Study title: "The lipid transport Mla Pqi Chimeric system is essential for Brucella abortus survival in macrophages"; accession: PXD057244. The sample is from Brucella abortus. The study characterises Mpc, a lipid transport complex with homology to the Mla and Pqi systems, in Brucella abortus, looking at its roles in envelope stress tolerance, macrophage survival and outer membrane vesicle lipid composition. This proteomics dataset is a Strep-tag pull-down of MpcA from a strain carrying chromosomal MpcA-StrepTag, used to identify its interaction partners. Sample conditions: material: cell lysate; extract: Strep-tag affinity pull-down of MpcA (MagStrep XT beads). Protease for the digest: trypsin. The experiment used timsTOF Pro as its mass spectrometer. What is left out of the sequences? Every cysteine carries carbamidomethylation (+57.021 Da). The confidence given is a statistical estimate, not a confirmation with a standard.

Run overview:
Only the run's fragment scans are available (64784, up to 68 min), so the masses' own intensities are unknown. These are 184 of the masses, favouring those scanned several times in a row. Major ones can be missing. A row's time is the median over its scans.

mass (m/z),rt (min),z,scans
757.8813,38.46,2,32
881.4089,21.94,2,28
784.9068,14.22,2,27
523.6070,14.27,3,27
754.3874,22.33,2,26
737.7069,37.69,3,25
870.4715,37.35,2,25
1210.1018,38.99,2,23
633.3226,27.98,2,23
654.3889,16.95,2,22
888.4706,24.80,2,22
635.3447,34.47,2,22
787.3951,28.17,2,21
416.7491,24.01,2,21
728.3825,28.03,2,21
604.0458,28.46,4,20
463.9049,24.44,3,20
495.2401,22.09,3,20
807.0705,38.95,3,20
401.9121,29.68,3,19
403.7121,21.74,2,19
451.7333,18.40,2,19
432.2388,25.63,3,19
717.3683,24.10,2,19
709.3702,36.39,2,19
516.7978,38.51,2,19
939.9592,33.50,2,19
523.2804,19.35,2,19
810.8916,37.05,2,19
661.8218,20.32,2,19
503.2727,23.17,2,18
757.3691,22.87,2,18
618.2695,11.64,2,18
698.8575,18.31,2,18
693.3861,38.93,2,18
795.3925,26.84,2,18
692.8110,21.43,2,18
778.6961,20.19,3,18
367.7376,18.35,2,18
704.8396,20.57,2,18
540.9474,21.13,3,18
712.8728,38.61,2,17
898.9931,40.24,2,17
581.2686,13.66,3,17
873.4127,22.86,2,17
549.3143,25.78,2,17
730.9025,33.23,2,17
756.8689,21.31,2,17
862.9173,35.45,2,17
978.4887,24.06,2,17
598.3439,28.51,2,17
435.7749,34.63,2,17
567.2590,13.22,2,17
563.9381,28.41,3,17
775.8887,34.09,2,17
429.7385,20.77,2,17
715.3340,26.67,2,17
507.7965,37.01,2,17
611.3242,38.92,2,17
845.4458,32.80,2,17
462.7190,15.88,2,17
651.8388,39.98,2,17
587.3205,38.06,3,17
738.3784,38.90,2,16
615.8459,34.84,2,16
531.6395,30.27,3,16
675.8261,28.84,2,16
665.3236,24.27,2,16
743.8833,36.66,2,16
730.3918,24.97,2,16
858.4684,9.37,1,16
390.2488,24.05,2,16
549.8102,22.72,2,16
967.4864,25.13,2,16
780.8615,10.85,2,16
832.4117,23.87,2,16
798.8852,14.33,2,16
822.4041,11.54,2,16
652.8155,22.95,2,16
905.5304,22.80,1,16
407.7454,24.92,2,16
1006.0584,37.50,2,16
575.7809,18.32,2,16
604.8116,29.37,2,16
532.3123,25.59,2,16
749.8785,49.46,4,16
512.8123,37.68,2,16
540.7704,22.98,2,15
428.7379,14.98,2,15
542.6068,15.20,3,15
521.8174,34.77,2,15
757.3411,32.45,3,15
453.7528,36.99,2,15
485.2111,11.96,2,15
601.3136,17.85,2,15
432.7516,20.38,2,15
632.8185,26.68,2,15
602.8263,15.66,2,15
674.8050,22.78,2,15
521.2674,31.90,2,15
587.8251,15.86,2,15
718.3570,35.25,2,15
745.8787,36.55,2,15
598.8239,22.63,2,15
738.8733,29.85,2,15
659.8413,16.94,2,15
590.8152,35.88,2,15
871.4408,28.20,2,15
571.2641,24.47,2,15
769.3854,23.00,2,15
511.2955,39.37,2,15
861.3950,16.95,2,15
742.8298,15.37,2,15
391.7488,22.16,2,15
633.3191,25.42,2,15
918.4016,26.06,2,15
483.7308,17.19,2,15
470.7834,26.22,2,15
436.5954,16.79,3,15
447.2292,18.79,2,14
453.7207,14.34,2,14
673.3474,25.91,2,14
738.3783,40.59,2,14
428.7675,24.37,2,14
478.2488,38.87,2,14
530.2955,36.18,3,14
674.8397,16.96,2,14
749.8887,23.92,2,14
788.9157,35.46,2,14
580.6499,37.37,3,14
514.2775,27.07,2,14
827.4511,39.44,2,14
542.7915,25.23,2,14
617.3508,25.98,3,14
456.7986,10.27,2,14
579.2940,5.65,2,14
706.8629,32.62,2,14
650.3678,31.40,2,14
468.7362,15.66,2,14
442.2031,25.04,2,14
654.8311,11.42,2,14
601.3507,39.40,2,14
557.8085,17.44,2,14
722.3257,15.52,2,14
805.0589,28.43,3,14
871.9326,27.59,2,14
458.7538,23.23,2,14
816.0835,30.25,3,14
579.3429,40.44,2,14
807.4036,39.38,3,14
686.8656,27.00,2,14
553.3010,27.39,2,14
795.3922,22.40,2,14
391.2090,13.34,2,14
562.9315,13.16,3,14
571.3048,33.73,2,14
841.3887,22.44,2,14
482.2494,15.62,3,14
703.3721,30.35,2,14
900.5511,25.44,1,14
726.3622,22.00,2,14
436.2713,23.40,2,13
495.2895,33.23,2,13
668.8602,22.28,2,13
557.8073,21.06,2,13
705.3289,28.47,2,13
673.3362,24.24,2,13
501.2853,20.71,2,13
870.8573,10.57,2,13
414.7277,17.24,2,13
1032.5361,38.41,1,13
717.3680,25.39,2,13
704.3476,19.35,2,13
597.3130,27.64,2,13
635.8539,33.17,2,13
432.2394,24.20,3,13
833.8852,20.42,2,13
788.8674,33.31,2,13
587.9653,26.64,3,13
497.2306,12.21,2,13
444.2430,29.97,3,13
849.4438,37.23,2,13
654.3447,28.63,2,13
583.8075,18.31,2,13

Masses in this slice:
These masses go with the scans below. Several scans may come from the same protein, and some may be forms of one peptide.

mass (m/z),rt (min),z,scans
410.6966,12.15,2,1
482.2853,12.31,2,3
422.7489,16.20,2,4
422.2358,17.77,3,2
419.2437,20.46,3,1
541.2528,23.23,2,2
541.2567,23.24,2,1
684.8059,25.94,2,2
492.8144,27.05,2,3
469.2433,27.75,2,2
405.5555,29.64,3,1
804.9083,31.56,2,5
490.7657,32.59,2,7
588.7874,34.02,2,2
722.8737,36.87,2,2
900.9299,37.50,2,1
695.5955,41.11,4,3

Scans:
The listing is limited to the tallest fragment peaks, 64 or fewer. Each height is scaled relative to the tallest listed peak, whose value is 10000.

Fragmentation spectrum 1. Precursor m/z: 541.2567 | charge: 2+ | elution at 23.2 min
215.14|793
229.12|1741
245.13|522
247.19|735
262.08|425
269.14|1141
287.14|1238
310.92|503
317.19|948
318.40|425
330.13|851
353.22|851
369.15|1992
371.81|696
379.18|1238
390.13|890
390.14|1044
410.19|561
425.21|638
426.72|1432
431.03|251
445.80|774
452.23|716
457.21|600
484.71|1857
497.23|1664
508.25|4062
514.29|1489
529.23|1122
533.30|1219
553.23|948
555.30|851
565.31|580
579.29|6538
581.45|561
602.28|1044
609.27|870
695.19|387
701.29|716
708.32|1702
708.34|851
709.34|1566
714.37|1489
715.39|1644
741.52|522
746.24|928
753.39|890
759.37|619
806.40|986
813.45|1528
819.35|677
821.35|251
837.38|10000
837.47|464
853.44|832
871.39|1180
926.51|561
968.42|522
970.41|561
Top hit: LMEEAGFER
ID confidence: almost certain
Protein: ABC transporter, periplasmic substrate-binding protein, hypothetical (BruAb1_0009, Q57G02)
Matched peaks: y4 = 508.25, y5 = 579.29, y6 = 708.34, y7 = 837.38, y8 = 968.42, y8++ = 484.71, y2-NH3 = 287.14, y7-H2O++ = 410.19, internal EEA = 330.13

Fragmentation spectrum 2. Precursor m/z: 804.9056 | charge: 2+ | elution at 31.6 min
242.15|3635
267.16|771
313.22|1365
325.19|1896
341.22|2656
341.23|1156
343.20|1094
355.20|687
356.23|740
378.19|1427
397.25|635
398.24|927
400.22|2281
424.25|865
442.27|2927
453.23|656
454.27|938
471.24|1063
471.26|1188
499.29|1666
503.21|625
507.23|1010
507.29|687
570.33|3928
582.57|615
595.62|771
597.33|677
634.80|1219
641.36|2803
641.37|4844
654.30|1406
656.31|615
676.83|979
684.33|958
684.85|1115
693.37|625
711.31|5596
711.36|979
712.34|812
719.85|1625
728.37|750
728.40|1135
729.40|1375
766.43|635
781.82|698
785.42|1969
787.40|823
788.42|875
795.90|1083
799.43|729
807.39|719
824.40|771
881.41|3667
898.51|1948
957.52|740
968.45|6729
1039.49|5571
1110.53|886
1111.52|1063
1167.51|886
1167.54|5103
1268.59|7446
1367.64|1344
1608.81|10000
Top hit: VAAVTGAASGIGFECAK
ID confidence: almost certain
Protein: Ribitol dehydrogenase (BruAb2_0912, Q576Y5)
Matched peaks: y4 = 507.23, y5 = 654.30, y6 = 711.31, y7 = 824.40, y8 = 881.41, y9 = 968.45, y10 = 1039.49, y11 = 1110.53, y12 = 1167.54, y13 = 1268.59, y13++ = 634.80, y14 = 1367.64, y14++ = 684.33, y15++ = 719.85, b3 = 242.15, b4 = 341.22, b5 = 442.27, b6 = 499.29, b7 = 570.33, b8 = 641.36, b9 = 728.40, b10 = 785.42, b11 = 898.51, b5-H2O = 424.25, a4 = 313.22, p-H2O++ = 795.90, p = 1608.81, internal AAVT = 343.20

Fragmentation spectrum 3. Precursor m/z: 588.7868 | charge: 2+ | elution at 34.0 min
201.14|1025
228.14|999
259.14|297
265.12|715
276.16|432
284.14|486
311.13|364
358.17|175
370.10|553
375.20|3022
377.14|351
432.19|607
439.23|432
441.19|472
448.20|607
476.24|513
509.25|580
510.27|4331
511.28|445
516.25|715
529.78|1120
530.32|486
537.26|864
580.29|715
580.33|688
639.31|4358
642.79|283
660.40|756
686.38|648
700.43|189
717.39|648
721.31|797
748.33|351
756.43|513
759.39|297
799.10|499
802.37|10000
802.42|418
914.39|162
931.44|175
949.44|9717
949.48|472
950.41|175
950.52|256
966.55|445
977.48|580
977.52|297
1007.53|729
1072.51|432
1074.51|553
Top hit: NLFYEAYTR
ID confidence: almost certain
Protein: ABC transporter, periplasmic substrate-binding protein, hypothetical (BruAb1_0009, Q57G02)
Matched peaks: y2 = 276.16, y3 = 439.23, y4 = 510.27, y5 = 639.31, y6 = 802.37, y7 = 949.44, b2 = 228.14, b3 = 375.20, y2-NH3 = 259.14, y7-H2O = 931.44, b3-NH3 = 358.17, b6-NH3 = 721.31, internal YT = 265.12

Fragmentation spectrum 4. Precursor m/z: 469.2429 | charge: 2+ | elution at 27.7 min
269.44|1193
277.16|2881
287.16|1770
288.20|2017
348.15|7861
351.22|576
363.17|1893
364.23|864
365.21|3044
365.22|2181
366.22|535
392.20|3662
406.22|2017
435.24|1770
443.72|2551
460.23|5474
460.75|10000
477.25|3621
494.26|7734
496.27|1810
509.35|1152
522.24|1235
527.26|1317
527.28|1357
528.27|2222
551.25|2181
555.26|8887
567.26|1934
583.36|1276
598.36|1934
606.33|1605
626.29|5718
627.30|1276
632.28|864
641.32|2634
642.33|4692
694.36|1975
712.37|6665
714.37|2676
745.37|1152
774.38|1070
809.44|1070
Top hit: QPAFEAFK
ID confidence: highly likely
Protein: ABC transporter, periplasmic substrate-binding protein, hypothetical (BruAb1_0009, Q57G02)
Matched peaks: y3 = 365.22, y4 = 494.26, y5 = 641.32, y6 = 712.37, y6-H2O = 694.36, b5-H2O = 555.26, b6-H2O = 626.29, p-H2O++ = 460.23, internal AFE = 348.15

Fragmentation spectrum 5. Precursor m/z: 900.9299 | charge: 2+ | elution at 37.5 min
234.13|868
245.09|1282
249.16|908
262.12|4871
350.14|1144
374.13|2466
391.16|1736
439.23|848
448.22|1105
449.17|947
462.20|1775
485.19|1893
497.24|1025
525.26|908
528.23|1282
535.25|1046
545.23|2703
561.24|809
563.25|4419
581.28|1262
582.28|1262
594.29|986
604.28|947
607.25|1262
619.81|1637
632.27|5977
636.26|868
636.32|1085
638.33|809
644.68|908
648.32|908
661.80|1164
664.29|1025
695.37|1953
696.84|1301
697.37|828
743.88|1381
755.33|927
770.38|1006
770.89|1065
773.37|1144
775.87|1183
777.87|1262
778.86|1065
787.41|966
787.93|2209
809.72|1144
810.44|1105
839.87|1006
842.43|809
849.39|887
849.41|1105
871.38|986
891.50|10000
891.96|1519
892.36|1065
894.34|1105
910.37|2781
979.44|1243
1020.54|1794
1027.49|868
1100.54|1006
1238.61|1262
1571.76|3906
Top hit: NFEATSMEPVLGSGAYK
ID confidence: almost certain
Protein: ABC transporter, periplasmic substrate-binding protein, hypothetical (BruAb1_0009, Q57G02)
Matched peaks: y5 = 525.26, y6 = 582.28, y7 = 695.37, y9 = 891.50, y10 = 1020.54, y12 = 1238.61, y12++ = 619.81, y15++ = 770.38, b2 = 262.12, b3 = 391.16, b4 = 462.20, b5 = 563.25, b8 = 910.37, y14-H2O++ = 696.84, b2-NH3 = 245.09, b3-NH3 = 374.13, b5-H2O = 545.23, b6-H2O = 632.27, b8-H2O = 892.36, a5 = 535.25, internal TSME = 449.17, y15++ iso1 = 770.89

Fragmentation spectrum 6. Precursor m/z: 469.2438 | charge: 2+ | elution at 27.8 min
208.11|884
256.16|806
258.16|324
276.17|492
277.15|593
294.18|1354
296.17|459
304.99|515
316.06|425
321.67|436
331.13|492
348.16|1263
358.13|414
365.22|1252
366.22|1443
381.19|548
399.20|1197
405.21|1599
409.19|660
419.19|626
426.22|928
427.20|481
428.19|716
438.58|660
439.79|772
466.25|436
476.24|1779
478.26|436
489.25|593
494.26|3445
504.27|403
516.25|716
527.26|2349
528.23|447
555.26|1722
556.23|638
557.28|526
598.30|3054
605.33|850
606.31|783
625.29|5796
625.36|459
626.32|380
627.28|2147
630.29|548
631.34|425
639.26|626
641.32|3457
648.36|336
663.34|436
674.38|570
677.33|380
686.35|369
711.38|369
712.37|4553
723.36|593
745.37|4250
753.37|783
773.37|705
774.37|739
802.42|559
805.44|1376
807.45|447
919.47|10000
Same precursor as scan 4 and at about the same time. The peaks in common include scan 4's y3, y4, y5 and y6.
Top hit: QPAFEAFK
ID confidence: almost certain
Protein: ABC transporter, periplasmic substrate-binding protein, hypothetical (BruAb1_0009, Q57G02)
Matched peaks: y2 = 294.18, y3 = 365.22, y4 = 494.26, y5 = 641.32, y6 = 712.37, y7++ = 405.21, y2-NH3 = 277.15, b2-H2O = 208.11, b4-H2O = 426.22, b4-NH3 = 427.20, b5-H2O = 555.26, b6-NH3 = 627.28, b7-H2O = 773.37

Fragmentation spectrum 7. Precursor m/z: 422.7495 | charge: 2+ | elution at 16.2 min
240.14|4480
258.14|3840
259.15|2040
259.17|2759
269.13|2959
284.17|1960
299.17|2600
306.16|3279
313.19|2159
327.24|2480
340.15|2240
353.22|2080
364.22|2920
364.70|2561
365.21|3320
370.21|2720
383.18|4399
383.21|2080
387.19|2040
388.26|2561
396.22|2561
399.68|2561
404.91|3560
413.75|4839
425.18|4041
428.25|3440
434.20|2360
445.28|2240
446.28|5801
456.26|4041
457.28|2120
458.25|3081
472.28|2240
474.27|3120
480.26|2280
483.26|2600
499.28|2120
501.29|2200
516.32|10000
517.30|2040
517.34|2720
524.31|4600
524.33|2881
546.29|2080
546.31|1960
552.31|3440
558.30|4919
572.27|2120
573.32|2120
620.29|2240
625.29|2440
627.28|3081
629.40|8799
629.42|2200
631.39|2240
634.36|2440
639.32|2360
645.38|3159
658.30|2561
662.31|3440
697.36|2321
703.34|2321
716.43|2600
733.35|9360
Top hit: QSLAGLQK
ID confidence: almost certain
Protein: ABC transporter, periplasmic substrate-binding protein, hypothetical (BruAb1_0009, Q57G02)
Matched peaks: y3 = 388.26, y4 = 445.28, y5 = 516.32, y6 = 629.40, y7 = 716.43, y2-NH3 = 258.14, y4-NH3 = 428.25, y5-NH3 = 499.28, b6-H2O = 552.31, p-H2O++ = 413.75, internal GLQ = 299.17, internal AGLQ = 370.21

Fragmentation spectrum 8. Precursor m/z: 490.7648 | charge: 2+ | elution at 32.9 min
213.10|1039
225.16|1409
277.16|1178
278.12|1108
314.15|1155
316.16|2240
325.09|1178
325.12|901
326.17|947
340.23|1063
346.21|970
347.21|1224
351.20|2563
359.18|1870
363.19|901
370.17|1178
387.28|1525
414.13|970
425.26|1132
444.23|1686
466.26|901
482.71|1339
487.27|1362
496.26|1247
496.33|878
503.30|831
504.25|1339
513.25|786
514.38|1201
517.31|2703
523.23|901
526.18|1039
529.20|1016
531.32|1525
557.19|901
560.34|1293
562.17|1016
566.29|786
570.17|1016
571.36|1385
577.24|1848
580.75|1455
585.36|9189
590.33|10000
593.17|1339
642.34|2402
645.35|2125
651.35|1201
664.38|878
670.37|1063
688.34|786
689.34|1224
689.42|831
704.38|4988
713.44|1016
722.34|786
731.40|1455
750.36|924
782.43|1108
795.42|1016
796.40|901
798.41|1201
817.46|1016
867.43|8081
Top hit: IYNPFAQK
ID confidence: highly likely
Protein: ABC transporter, periplasmic substrate-binding protein, hypothetical (BruAb1_0009, Q57G02)
Matched peaks: y3 = 346.21, y5 = 590.33, y6 = 704.38, y7 = 867.43, b2 = 277.16, b6-H2O = 688.34, b6-NH3 = 689.34, internal NPF = 359.18, internal PFAQ = 444.23

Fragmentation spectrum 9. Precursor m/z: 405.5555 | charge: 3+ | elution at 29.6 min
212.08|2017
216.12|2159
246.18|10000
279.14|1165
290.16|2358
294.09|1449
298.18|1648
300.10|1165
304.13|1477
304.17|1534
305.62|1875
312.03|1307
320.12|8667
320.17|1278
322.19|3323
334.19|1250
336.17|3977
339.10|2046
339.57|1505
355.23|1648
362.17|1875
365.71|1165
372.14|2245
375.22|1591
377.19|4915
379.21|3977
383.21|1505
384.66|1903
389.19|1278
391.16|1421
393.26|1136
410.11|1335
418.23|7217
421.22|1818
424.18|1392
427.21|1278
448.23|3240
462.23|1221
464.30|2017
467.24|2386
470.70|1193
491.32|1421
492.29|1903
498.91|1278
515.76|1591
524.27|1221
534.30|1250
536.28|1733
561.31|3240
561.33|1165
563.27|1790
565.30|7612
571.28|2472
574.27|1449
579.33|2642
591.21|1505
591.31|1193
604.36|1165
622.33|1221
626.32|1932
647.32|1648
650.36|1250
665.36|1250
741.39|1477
Top hit: ALHGLSAFGDVK
ID confidence: almost certain
Protein: ABC transporter, periplasmic substrate-binding protein, hypothetical (BruAb1_0009, Q57G02)
Matched peaks: y2 = 246.18, y4 = 418.23, y5 = 565.30, y10++ = 515.76, b3 = 322.19, b4 = 379.21, b5 = 492.29, b6 = 579.33, b7 = 650.36, b3-H2O = 304.17, b6-H2O = 561.31, a5 = 464.30, internal FGD = 320.12, internal AFGD = 391.16

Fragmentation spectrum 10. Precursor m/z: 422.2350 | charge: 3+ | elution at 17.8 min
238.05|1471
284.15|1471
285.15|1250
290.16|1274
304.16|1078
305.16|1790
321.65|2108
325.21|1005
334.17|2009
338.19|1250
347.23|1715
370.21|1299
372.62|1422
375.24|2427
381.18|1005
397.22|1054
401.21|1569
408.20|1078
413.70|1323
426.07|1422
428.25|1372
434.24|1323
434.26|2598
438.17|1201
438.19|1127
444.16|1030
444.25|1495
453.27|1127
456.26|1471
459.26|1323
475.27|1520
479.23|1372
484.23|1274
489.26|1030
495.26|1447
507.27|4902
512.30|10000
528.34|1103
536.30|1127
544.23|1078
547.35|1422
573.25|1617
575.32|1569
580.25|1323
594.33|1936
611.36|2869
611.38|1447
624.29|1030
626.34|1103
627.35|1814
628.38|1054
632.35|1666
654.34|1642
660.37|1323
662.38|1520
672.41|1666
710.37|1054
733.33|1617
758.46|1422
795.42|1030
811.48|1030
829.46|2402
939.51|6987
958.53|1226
Top hit: HAVQAFVHTVR
ID confidence: almost certain
Protein: Ribitol dehydrogenase (BruAb2_0912, Q576Y5)
Matched peaks: y3 = 375.24, y4 = 512.30, y5 = 611.36, y7 = 829.46, b5 = 507.27, b6 = 654.34, y4-NH3 = 495.26, y5-NH3 = 594.33, y8-H2O = 939.51, b3-H2O = 290.16, b5-H2O = 489.26, a6 = 626.34, internal AVQA = 370.21

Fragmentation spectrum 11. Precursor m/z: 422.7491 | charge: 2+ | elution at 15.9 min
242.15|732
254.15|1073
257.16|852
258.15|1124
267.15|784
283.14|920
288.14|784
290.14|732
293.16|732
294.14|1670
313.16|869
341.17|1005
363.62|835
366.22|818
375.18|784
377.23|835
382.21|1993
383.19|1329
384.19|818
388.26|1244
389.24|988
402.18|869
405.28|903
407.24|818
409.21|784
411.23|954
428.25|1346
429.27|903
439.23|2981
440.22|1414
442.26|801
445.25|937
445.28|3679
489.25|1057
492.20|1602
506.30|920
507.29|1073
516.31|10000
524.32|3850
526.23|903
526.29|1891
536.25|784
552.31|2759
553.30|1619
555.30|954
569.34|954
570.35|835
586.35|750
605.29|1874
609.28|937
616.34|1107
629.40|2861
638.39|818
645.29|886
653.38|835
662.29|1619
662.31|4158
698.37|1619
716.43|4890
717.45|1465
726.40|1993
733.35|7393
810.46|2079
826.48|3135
Same precursor as scan 7 and at about the same time. Shared peaks include scan 7's y3, y4, y5, y6 and y7.
Top hit: QSLAGLQK
ID confidence: almost certain
Protein: ABC transporter, periplasmic substrate-binding protein, hypothetical (BruAb1_0009, Q57G02)
Matched peaks: y3 = 388.26, y4 = 445.28, y5 = 516.31, y6 = 629.40, y7 = 716.43, b7 = 698.37, y2-H2O = 257.16, y2-NH3 = 258.15, y4-NH3 = 428.25, b4-H2O = 382.21, b4-NH3 = 383.19, b5-H2O = 439.23, b5-NH3 = 440.22, b6-H2O = 552.31, b6-NH3 = 553.30

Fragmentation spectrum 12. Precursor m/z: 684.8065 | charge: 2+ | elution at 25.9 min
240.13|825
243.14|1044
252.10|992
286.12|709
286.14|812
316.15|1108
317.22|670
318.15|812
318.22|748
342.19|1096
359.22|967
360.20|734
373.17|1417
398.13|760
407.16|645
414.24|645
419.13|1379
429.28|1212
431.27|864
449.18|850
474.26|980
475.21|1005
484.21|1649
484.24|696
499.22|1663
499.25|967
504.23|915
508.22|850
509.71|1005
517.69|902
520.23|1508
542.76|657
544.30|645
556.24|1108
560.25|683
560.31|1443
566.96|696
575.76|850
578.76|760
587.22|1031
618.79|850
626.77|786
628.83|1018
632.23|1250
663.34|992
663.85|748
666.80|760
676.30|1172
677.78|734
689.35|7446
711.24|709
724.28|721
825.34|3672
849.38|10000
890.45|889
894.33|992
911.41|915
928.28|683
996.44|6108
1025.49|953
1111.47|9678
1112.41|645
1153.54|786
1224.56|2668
Top hit: GSIDFCEENVAK
ID confidence: almost certain
Protein: ABC transporter, periplasmic substrate-binding protein, hypothetical (BruAb1_0009, Q57G02)
Matched peaks: y3 = 317.22, y4 = 431.27, y5 = 560.31, y6 = 689.35, y7 = 849.38, y8 = 996.44, y9 = 1111.47, y9++ = 556.24, y10 = 1224.56, b4 = 373.17, b5 = 520.23, y4-NH3 = 414.24, b3-H2O = 240.13, p-NH3++ = 676.30, internal SID = 316.15, internal CEE = 419.13

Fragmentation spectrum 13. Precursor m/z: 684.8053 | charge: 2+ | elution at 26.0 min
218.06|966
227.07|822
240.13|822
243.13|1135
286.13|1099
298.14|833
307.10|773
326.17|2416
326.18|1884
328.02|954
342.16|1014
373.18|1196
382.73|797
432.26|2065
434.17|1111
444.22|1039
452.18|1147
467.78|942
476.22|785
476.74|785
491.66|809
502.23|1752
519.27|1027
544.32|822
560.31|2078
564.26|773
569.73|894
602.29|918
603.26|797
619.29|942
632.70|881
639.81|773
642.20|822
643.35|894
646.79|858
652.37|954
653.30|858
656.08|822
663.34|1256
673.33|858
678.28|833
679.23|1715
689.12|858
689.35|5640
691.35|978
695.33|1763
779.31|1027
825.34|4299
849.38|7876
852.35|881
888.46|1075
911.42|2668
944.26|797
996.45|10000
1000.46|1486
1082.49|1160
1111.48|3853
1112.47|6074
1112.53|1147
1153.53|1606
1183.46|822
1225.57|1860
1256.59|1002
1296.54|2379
Same precursor as scan 12 and at about the same time. Recurring here: scan 12's b4, y5, y6, y7, y8 and y9.
Top hit: GSIDFCEENVAK
ID confidence: highly likely
Protein: ABC transporter, periplasmic substrate-binding protein, hypothetical (BruAb1_0009, Q57G02)
Matched peaks: y5 = 560.31, y6 = 689.35, y7 = 849.38, y8 = 996.45, y9 = 1111.48, b4 = 373.18, b5-H2O = 502.23

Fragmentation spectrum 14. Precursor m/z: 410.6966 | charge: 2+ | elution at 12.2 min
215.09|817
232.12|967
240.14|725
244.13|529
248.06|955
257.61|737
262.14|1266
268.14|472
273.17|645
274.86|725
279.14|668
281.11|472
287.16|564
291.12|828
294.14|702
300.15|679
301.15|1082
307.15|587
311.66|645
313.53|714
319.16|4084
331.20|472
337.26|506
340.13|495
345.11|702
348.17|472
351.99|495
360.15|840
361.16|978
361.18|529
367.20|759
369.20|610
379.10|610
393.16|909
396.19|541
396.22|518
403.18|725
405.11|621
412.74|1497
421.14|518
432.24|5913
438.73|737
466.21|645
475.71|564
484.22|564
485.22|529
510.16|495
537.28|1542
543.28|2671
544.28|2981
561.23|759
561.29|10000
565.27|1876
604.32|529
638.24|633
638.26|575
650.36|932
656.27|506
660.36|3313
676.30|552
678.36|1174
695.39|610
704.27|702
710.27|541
Top hit: CVELGDK
ID confidence: almost certain
Protein: Ribitol dehydrogenase (BruAb2_0912, Q576Y5)
Matched peaks: y2 = 262.14, y3 = 319.16, y4 = 432.24, y5 = 561.29, y6 = 660.36, y2-H2O = 244.13, y3-H2O = 301.15, y5-H2O = 543.28, b4-H2O = 484.22, b6-H2O = 656.27, a2 = 232.12

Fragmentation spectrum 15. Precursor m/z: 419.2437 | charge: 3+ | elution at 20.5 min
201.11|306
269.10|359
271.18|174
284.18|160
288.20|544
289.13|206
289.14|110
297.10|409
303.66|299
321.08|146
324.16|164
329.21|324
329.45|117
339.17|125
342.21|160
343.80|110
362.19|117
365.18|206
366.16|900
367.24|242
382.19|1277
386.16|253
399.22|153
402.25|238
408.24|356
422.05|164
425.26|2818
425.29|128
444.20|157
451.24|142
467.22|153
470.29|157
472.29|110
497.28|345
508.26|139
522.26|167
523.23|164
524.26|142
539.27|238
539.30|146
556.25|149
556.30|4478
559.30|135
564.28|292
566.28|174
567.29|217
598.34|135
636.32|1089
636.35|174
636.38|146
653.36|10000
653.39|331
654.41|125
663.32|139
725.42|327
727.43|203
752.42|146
Top hit: no confident match

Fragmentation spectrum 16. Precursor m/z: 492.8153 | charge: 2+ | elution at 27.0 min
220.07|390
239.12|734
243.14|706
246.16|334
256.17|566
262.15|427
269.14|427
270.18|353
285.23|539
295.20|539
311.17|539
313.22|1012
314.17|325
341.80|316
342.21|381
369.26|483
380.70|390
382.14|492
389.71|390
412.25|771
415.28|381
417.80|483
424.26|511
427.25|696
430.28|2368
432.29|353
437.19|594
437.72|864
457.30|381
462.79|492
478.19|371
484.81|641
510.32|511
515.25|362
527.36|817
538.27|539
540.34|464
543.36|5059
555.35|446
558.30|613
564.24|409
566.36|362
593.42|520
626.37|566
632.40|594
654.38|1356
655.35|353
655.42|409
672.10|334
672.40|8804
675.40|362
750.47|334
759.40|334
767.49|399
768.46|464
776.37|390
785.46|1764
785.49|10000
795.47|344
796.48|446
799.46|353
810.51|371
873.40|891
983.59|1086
Top hit: AKLELALAR
ID confidence: almost certain
Protein: SsrA-binding protein (smpB, Q57E95)
Matched peaks: y2 = 246.16, y4 = 430.28, y5 = 543.36, y6 = 672.40, y7 = 785.49, y8++ = 457.30, b3 = 313.22, b5 = 555.35, b8 = 810.51, y3-NH3 = 342.21, y7-H2O = 767.49, y7-NH3 = 768.46, a3 = 285.23, a5 = 527.36, internal ALA = 256.17, internal ELA = 314.17, internal LELA = 427.25

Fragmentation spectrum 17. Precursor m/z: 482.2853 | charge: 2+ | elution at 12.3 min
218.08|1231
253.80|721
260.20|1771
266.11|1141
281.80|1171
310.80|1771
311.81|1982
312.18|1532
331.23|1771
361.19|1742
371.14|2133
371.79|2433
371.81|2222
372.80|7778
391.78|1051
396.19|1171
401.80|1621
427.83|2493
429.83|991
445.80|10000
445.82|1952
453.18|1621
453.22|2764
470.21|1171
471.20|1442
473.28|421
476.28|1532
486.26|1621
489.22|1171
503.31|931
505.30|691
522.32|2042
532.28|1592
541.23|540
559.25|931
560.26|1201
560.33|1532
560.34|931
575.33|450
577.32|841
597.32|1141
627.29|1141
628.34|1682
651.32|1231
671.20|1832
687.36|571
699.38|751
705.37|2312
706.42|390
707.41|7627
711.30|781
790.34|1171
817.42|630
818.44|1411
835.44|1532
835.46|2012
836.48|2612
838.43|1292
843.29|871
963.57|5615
Top hit: KQFTQAIK
ID confidence: almost certain
Protein: ABC transporter, periplasmic substrate-binding protein, hypothetical (BruAb1_0009, Q57G02)
Matched peaks: y2 = 260.20, y3 = 331.23, y5 = 560.34, y6 = 707.41, y7 = 835.46, y7-NH3 = 818.44, b6-NH3 = 687.36, p-H2O++ = 473.28, p = 963.57

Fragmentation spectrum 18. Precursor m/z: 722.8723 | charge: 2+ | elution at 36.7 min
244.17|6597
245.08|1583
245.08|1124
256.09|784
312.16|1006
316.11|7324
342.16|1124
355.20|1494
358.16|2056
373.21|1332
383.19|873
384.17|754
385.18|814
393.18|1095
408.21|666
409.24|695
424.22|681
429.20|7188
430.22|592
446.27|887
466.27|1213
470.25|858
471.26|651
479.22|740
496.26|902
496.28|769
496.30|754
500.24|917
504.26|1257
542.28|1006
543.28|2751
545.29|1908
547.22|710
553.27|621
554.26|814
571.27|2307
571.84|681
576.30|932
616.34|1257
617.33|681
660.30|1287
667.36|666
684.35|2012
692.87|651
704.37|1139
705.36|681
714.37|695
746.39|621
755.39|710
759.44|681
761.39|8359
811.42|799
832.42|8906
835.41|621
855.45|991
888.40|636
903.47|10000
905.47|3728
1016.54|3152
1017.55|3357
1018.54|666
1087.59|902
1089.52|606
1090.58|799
Top hit: LDEALAAGSLMEPK
ID confidence: almost certain
Protein: Ribitol dehydrogenase (BruAb2_0912, Q576Y5)
Matched peaks: y2 = 244.17, y3 = 373.21, y4 = 504.26, y5 = 617.33, y6 = 704.37, y7 = 761.39, y8 = 832.42, y9 = 903.47, y10 = 1016.54, y11 = 1087.59, b3 = 358.16, b4 = 429.20, b5 = 542.28, b7 = 684.35, y3-H2O = 355.20, y8-NH3++ = 408.21, p-NH3++ = 714.37, internal DE = 245.08, internal DEA = 316.11

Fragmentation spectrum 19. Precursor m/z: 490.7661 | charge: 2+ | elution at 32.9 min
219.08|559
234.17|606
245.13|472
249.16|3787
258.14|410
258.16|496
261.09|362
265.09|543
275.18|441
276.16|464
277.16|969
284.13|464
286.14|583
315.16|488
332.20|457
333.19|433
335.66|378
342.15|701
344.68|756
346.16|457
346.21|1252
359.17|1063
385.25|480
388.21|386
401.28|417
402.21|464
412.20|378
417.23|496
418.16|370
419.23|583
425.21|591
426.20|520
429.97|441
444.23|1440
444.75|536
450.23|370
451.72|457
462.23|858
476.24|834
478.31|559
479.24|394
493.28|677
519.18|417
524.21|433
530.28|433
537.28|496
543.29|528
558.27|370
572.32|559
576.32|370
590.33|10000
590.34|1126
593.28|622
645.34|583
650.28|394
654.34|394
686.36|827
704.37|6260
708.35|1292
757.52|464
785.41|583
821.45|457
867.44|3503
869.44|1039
The same precursor as scan 8 and at about the same time. The peaks in common include scan 8's b2, y3, y5, y6 and y7.
Top hit: IYNPFAQK
ID confidence: almost certain
Protein: ABC transporter, periplasmic substrate-binding protein, hypothetical (BruAb1_0009, Q57G02)
Matched peaks: y2 = 275.18, y3 = 346.21, y4 = 493.28, y5 = 590.33, y6 = 704.37, y7 = 867.44, b2 = 277.16, y2-NH3 = 258.14, y4-NH3 = 476.24, a2 = 249.16, internal PF = 245.13, internal PFAQ = 444.23

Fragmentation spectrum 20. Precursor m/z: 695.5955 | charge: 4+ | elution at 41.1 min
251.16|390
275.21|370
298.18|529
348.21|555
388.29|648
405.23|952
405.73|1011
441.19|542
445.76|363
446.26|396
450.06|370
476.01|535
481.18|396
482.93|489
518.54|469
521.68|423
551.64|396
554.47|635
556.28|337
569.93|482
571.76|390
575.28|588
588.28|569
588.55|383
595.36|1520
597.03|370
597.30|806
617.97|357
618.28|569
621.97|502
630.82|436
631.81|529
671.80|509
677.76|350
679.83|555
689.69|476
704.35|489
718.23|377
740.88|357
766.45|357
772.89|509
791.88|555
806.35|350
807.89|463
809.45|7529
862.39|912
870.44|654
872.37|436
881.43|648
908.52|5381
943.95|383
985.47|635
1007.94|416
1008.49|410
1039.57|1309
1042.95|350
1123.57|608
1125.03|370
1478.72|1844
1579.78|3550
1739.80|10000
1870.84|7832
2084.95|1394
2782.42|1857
Top hit: none found
Some peaks fit a peptide that may have been co-isolated: LVRPEVDVMCTAFHDNEETFLKK, 4+, precursor 695.34. Ions: y2 = 275.21, y3 = 388.29, b5 = 595.36, b7 = 809.45, b8 = 908.52, b9 = 1039.57, y9 = 1123.57, y12 = 1478.72, y13 = 1579.78, y14 = 1739.80, y15 = 1870.84, y17 = 2084.95

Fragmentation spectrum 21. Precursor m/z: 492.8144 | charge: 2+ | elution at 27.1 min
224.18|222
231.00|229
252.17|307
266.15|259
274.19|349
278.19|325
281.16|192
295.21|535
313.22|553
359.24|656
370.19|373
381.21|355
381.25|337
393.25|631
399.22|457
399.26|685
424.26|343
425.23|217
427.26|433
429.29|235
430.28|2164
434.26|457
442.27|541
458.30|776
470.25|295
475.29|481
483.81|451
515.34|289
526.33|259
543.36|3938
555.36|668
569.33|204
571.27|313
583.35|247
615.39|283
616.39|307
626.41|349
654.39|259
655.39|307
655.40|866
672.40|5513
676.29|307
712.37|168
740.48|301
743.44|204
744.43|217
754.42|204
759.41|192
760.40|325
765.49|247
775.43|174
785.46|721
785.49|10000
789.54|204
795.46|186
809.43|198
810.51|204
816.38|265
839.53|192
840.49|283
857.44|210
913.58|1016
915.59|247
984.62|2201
Same precursor as scan 16 and at about the same time. Recurring here: scan 16's b3, b5, b8, y4, y5, y6 and y7.
Top hit: AKLELALAR
ID confidence: almost certain
Protein: SsrA-binding protein (smpB, Q57E95)
Matched peaks: y3 = 359.24, y4 = 430.28, y5 = 543.36, y6 = 672.40, y7 = 785.49, y7++ = 393.25, y8 = 913.58, b3 = 313.22, b4 = 442.27, b5 = 555.36, b8 = 810.51, y5-NH3 = 526.33, y6-H2O = 654.39, y6-NH3 = 655.39, b3-H2O = 295.21, b4-H2O = 424.26, p-H2O++ = 483.81, p = 984.62, internal LELA = 427.26

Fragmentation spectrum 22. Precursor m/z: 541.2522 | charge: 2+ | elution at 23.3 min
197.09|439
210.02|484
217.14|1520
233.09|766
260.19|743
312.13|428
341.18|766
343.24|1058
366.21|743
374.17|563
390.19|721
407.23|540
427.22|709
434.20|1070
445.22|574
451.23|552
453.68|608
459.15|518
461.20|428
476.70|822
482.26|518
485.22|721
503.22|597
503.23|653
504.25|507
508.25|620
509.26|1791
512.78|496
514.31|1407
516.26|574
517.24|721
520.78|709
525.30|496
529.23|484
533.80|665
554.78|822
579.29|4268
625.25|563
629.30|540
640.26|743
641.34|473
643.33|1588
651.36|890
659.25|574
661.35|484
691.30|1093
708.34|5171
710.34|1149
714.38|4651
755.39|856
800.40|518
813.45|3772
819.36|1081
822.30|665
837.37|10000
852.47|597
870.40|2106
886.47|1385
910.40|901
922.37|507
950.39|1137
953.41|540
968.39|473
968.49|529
Same precursor as scan 1 and at about the same time. Recurring here: scan 1's y4, y5, y6 and y7.
Top hit: LMEEAGFER
ID confidence: almost certain
Protein: ABC transporter, periplasmic substrate-binding protein, hypothetical (BruAb1_0009, Q57G02)
Matched peaks: y3 = 451.23, y4 = 508.25, y5 = 579.29, y6 = 708.34, y7 = 837.37, b3 = 374.17, b4 = 503.22, y3-NH3 = 434.20, y6-NH3 = 691.30, y7-H2O = 819.36, y8-H2O = 950.39, a2 = 217.14

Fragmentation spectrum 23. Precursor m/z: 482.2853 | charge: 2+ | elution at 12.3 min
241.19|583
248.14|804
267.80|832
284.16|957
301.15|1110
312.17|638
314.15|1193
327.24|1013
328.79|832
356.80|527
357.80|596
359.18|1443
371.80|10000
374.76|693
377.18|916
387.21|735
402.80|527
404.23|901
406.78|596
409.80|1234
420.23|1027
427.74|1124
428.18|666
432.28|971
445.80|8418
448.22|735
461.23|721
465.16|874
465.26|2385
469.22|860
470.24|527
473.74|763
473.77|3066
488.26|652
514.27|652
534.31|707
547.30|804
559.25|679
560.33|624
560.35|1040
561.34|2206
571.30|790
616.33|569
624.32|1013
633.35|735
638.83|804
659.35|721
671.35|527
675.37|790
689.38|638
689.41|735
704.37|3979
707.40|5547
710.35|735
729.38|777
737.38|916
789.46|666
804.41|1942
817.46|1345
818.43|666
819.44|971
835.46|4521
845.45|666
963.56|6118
The same precursor as scan 17 and at about the same time. Shared peaks include scan 17's y5, y6 and y7.
Top hit: KQFTQAIK
ID confidence: highly likely
Protein: ABC transporter, periplasmic substrate-binding protein, hypothetical (BruAb1_0009, Q57G02)
Matched peaks: y5 = 560.35, y6 = 707.40, y7 = 835.46, b3 = 404.23, b6 = 704.37, b7 = 817.46, y6-H2O = 689.41, y7-NH3 = 818.43, b3-NH3 = 387.21, b4-NH3 = 488.26, a7 = 789.46, p-NH3++ = 473.77, p = 963.56, internal TQA = 301.15, internal QFT = 377.18, internal FTQA = 448.22

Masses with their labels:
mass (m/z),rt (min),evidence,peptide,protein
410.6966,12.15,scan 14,CVELGDK,Ribitol dehydrogenase (Q576Y5)
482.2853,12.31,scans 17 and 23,KQFTQAIK,"ABC transporter, periplasmic substrate-binding protein, hypothetical (Q57G02)"
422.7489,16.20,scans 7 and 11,QSLAGLQK,"ABC transporter, periplasmic substrate-binding protein, hypothetical (Q57G02)"
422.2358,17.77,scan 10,HAVQAFVHTVR,Ribitol dehydrogenase (Q576Y5)
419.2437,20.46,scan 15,unlabelled,-
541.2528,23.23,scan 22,LMEEAGFER,"ABC transporter, periplasmic substrate-binding protein, hypothetical (Q57G02)"
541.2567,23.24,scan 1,LMEEAGFER,"ABC transporter, periplasmic substrate-binding protein, hypothetical (Q57G02)"
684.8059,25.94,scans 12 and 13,GSIDFCEENVAK,"ABC transporter, periplasmic substrate-binding protein, hypothetical (Q57G02)"
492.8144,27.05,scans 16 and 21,AKLELALAR,smpB
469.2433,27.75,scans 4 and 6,QPAFEAFK,"ABC transporter, periplasmic substrate-binding protein, hypothetical (Q57G02)"
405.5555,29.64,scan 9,ALHGLSAFGDVK,"ABC transporter, periplasmic substrate-binding protein, hypothetical (Q57G02)"
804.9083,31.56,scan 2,VAAVTGAASGIGFECAK,Ribitol dehydrogenase (Q576Y5)
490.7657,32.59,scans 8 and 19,IYNPFAQK,"ABC transporter, periplasmic substrate-binding protein, hypothetical (Q57G02)"
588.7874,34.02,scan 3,NLFYEAYTR,"ABC transporter, periplasmic substrate-binding protein, hypothetical (Q57G02)"
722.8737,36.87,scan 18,LDEALAAGSLMEPK,Ribitol dehydrogenase (Q576Y5)
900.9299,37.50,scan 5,NFEATSMEPVLGSGAYK,"ABC transporter, periplasmic substrate-binding protein, hypothetical (Q57G02)"
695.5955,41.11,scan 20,unlabelled,-

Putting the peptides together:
- Scans 1, 3, 4, 5, 6, 7, 8, 9, 11, 12, 13, 17, 19, 22 and 23: 9 peptides of ABC transporter, periplasmic substrate-binding protein, hypothetical (BruAb1_0009, Q57G02). These scans cover residues 37-48, 174-181, 221-237, 281-288, 290-301, 363-371, 424-440 and 467-474 of its 615 residues.
- Scans 2, 10, 14 and 18: 4 peptides of Ribitol dehydrogenase (BruAb2_0912, Q576Y5). These scans cover residues 9-25, 48-54, 158-168 and 199-212 of its 242 residues.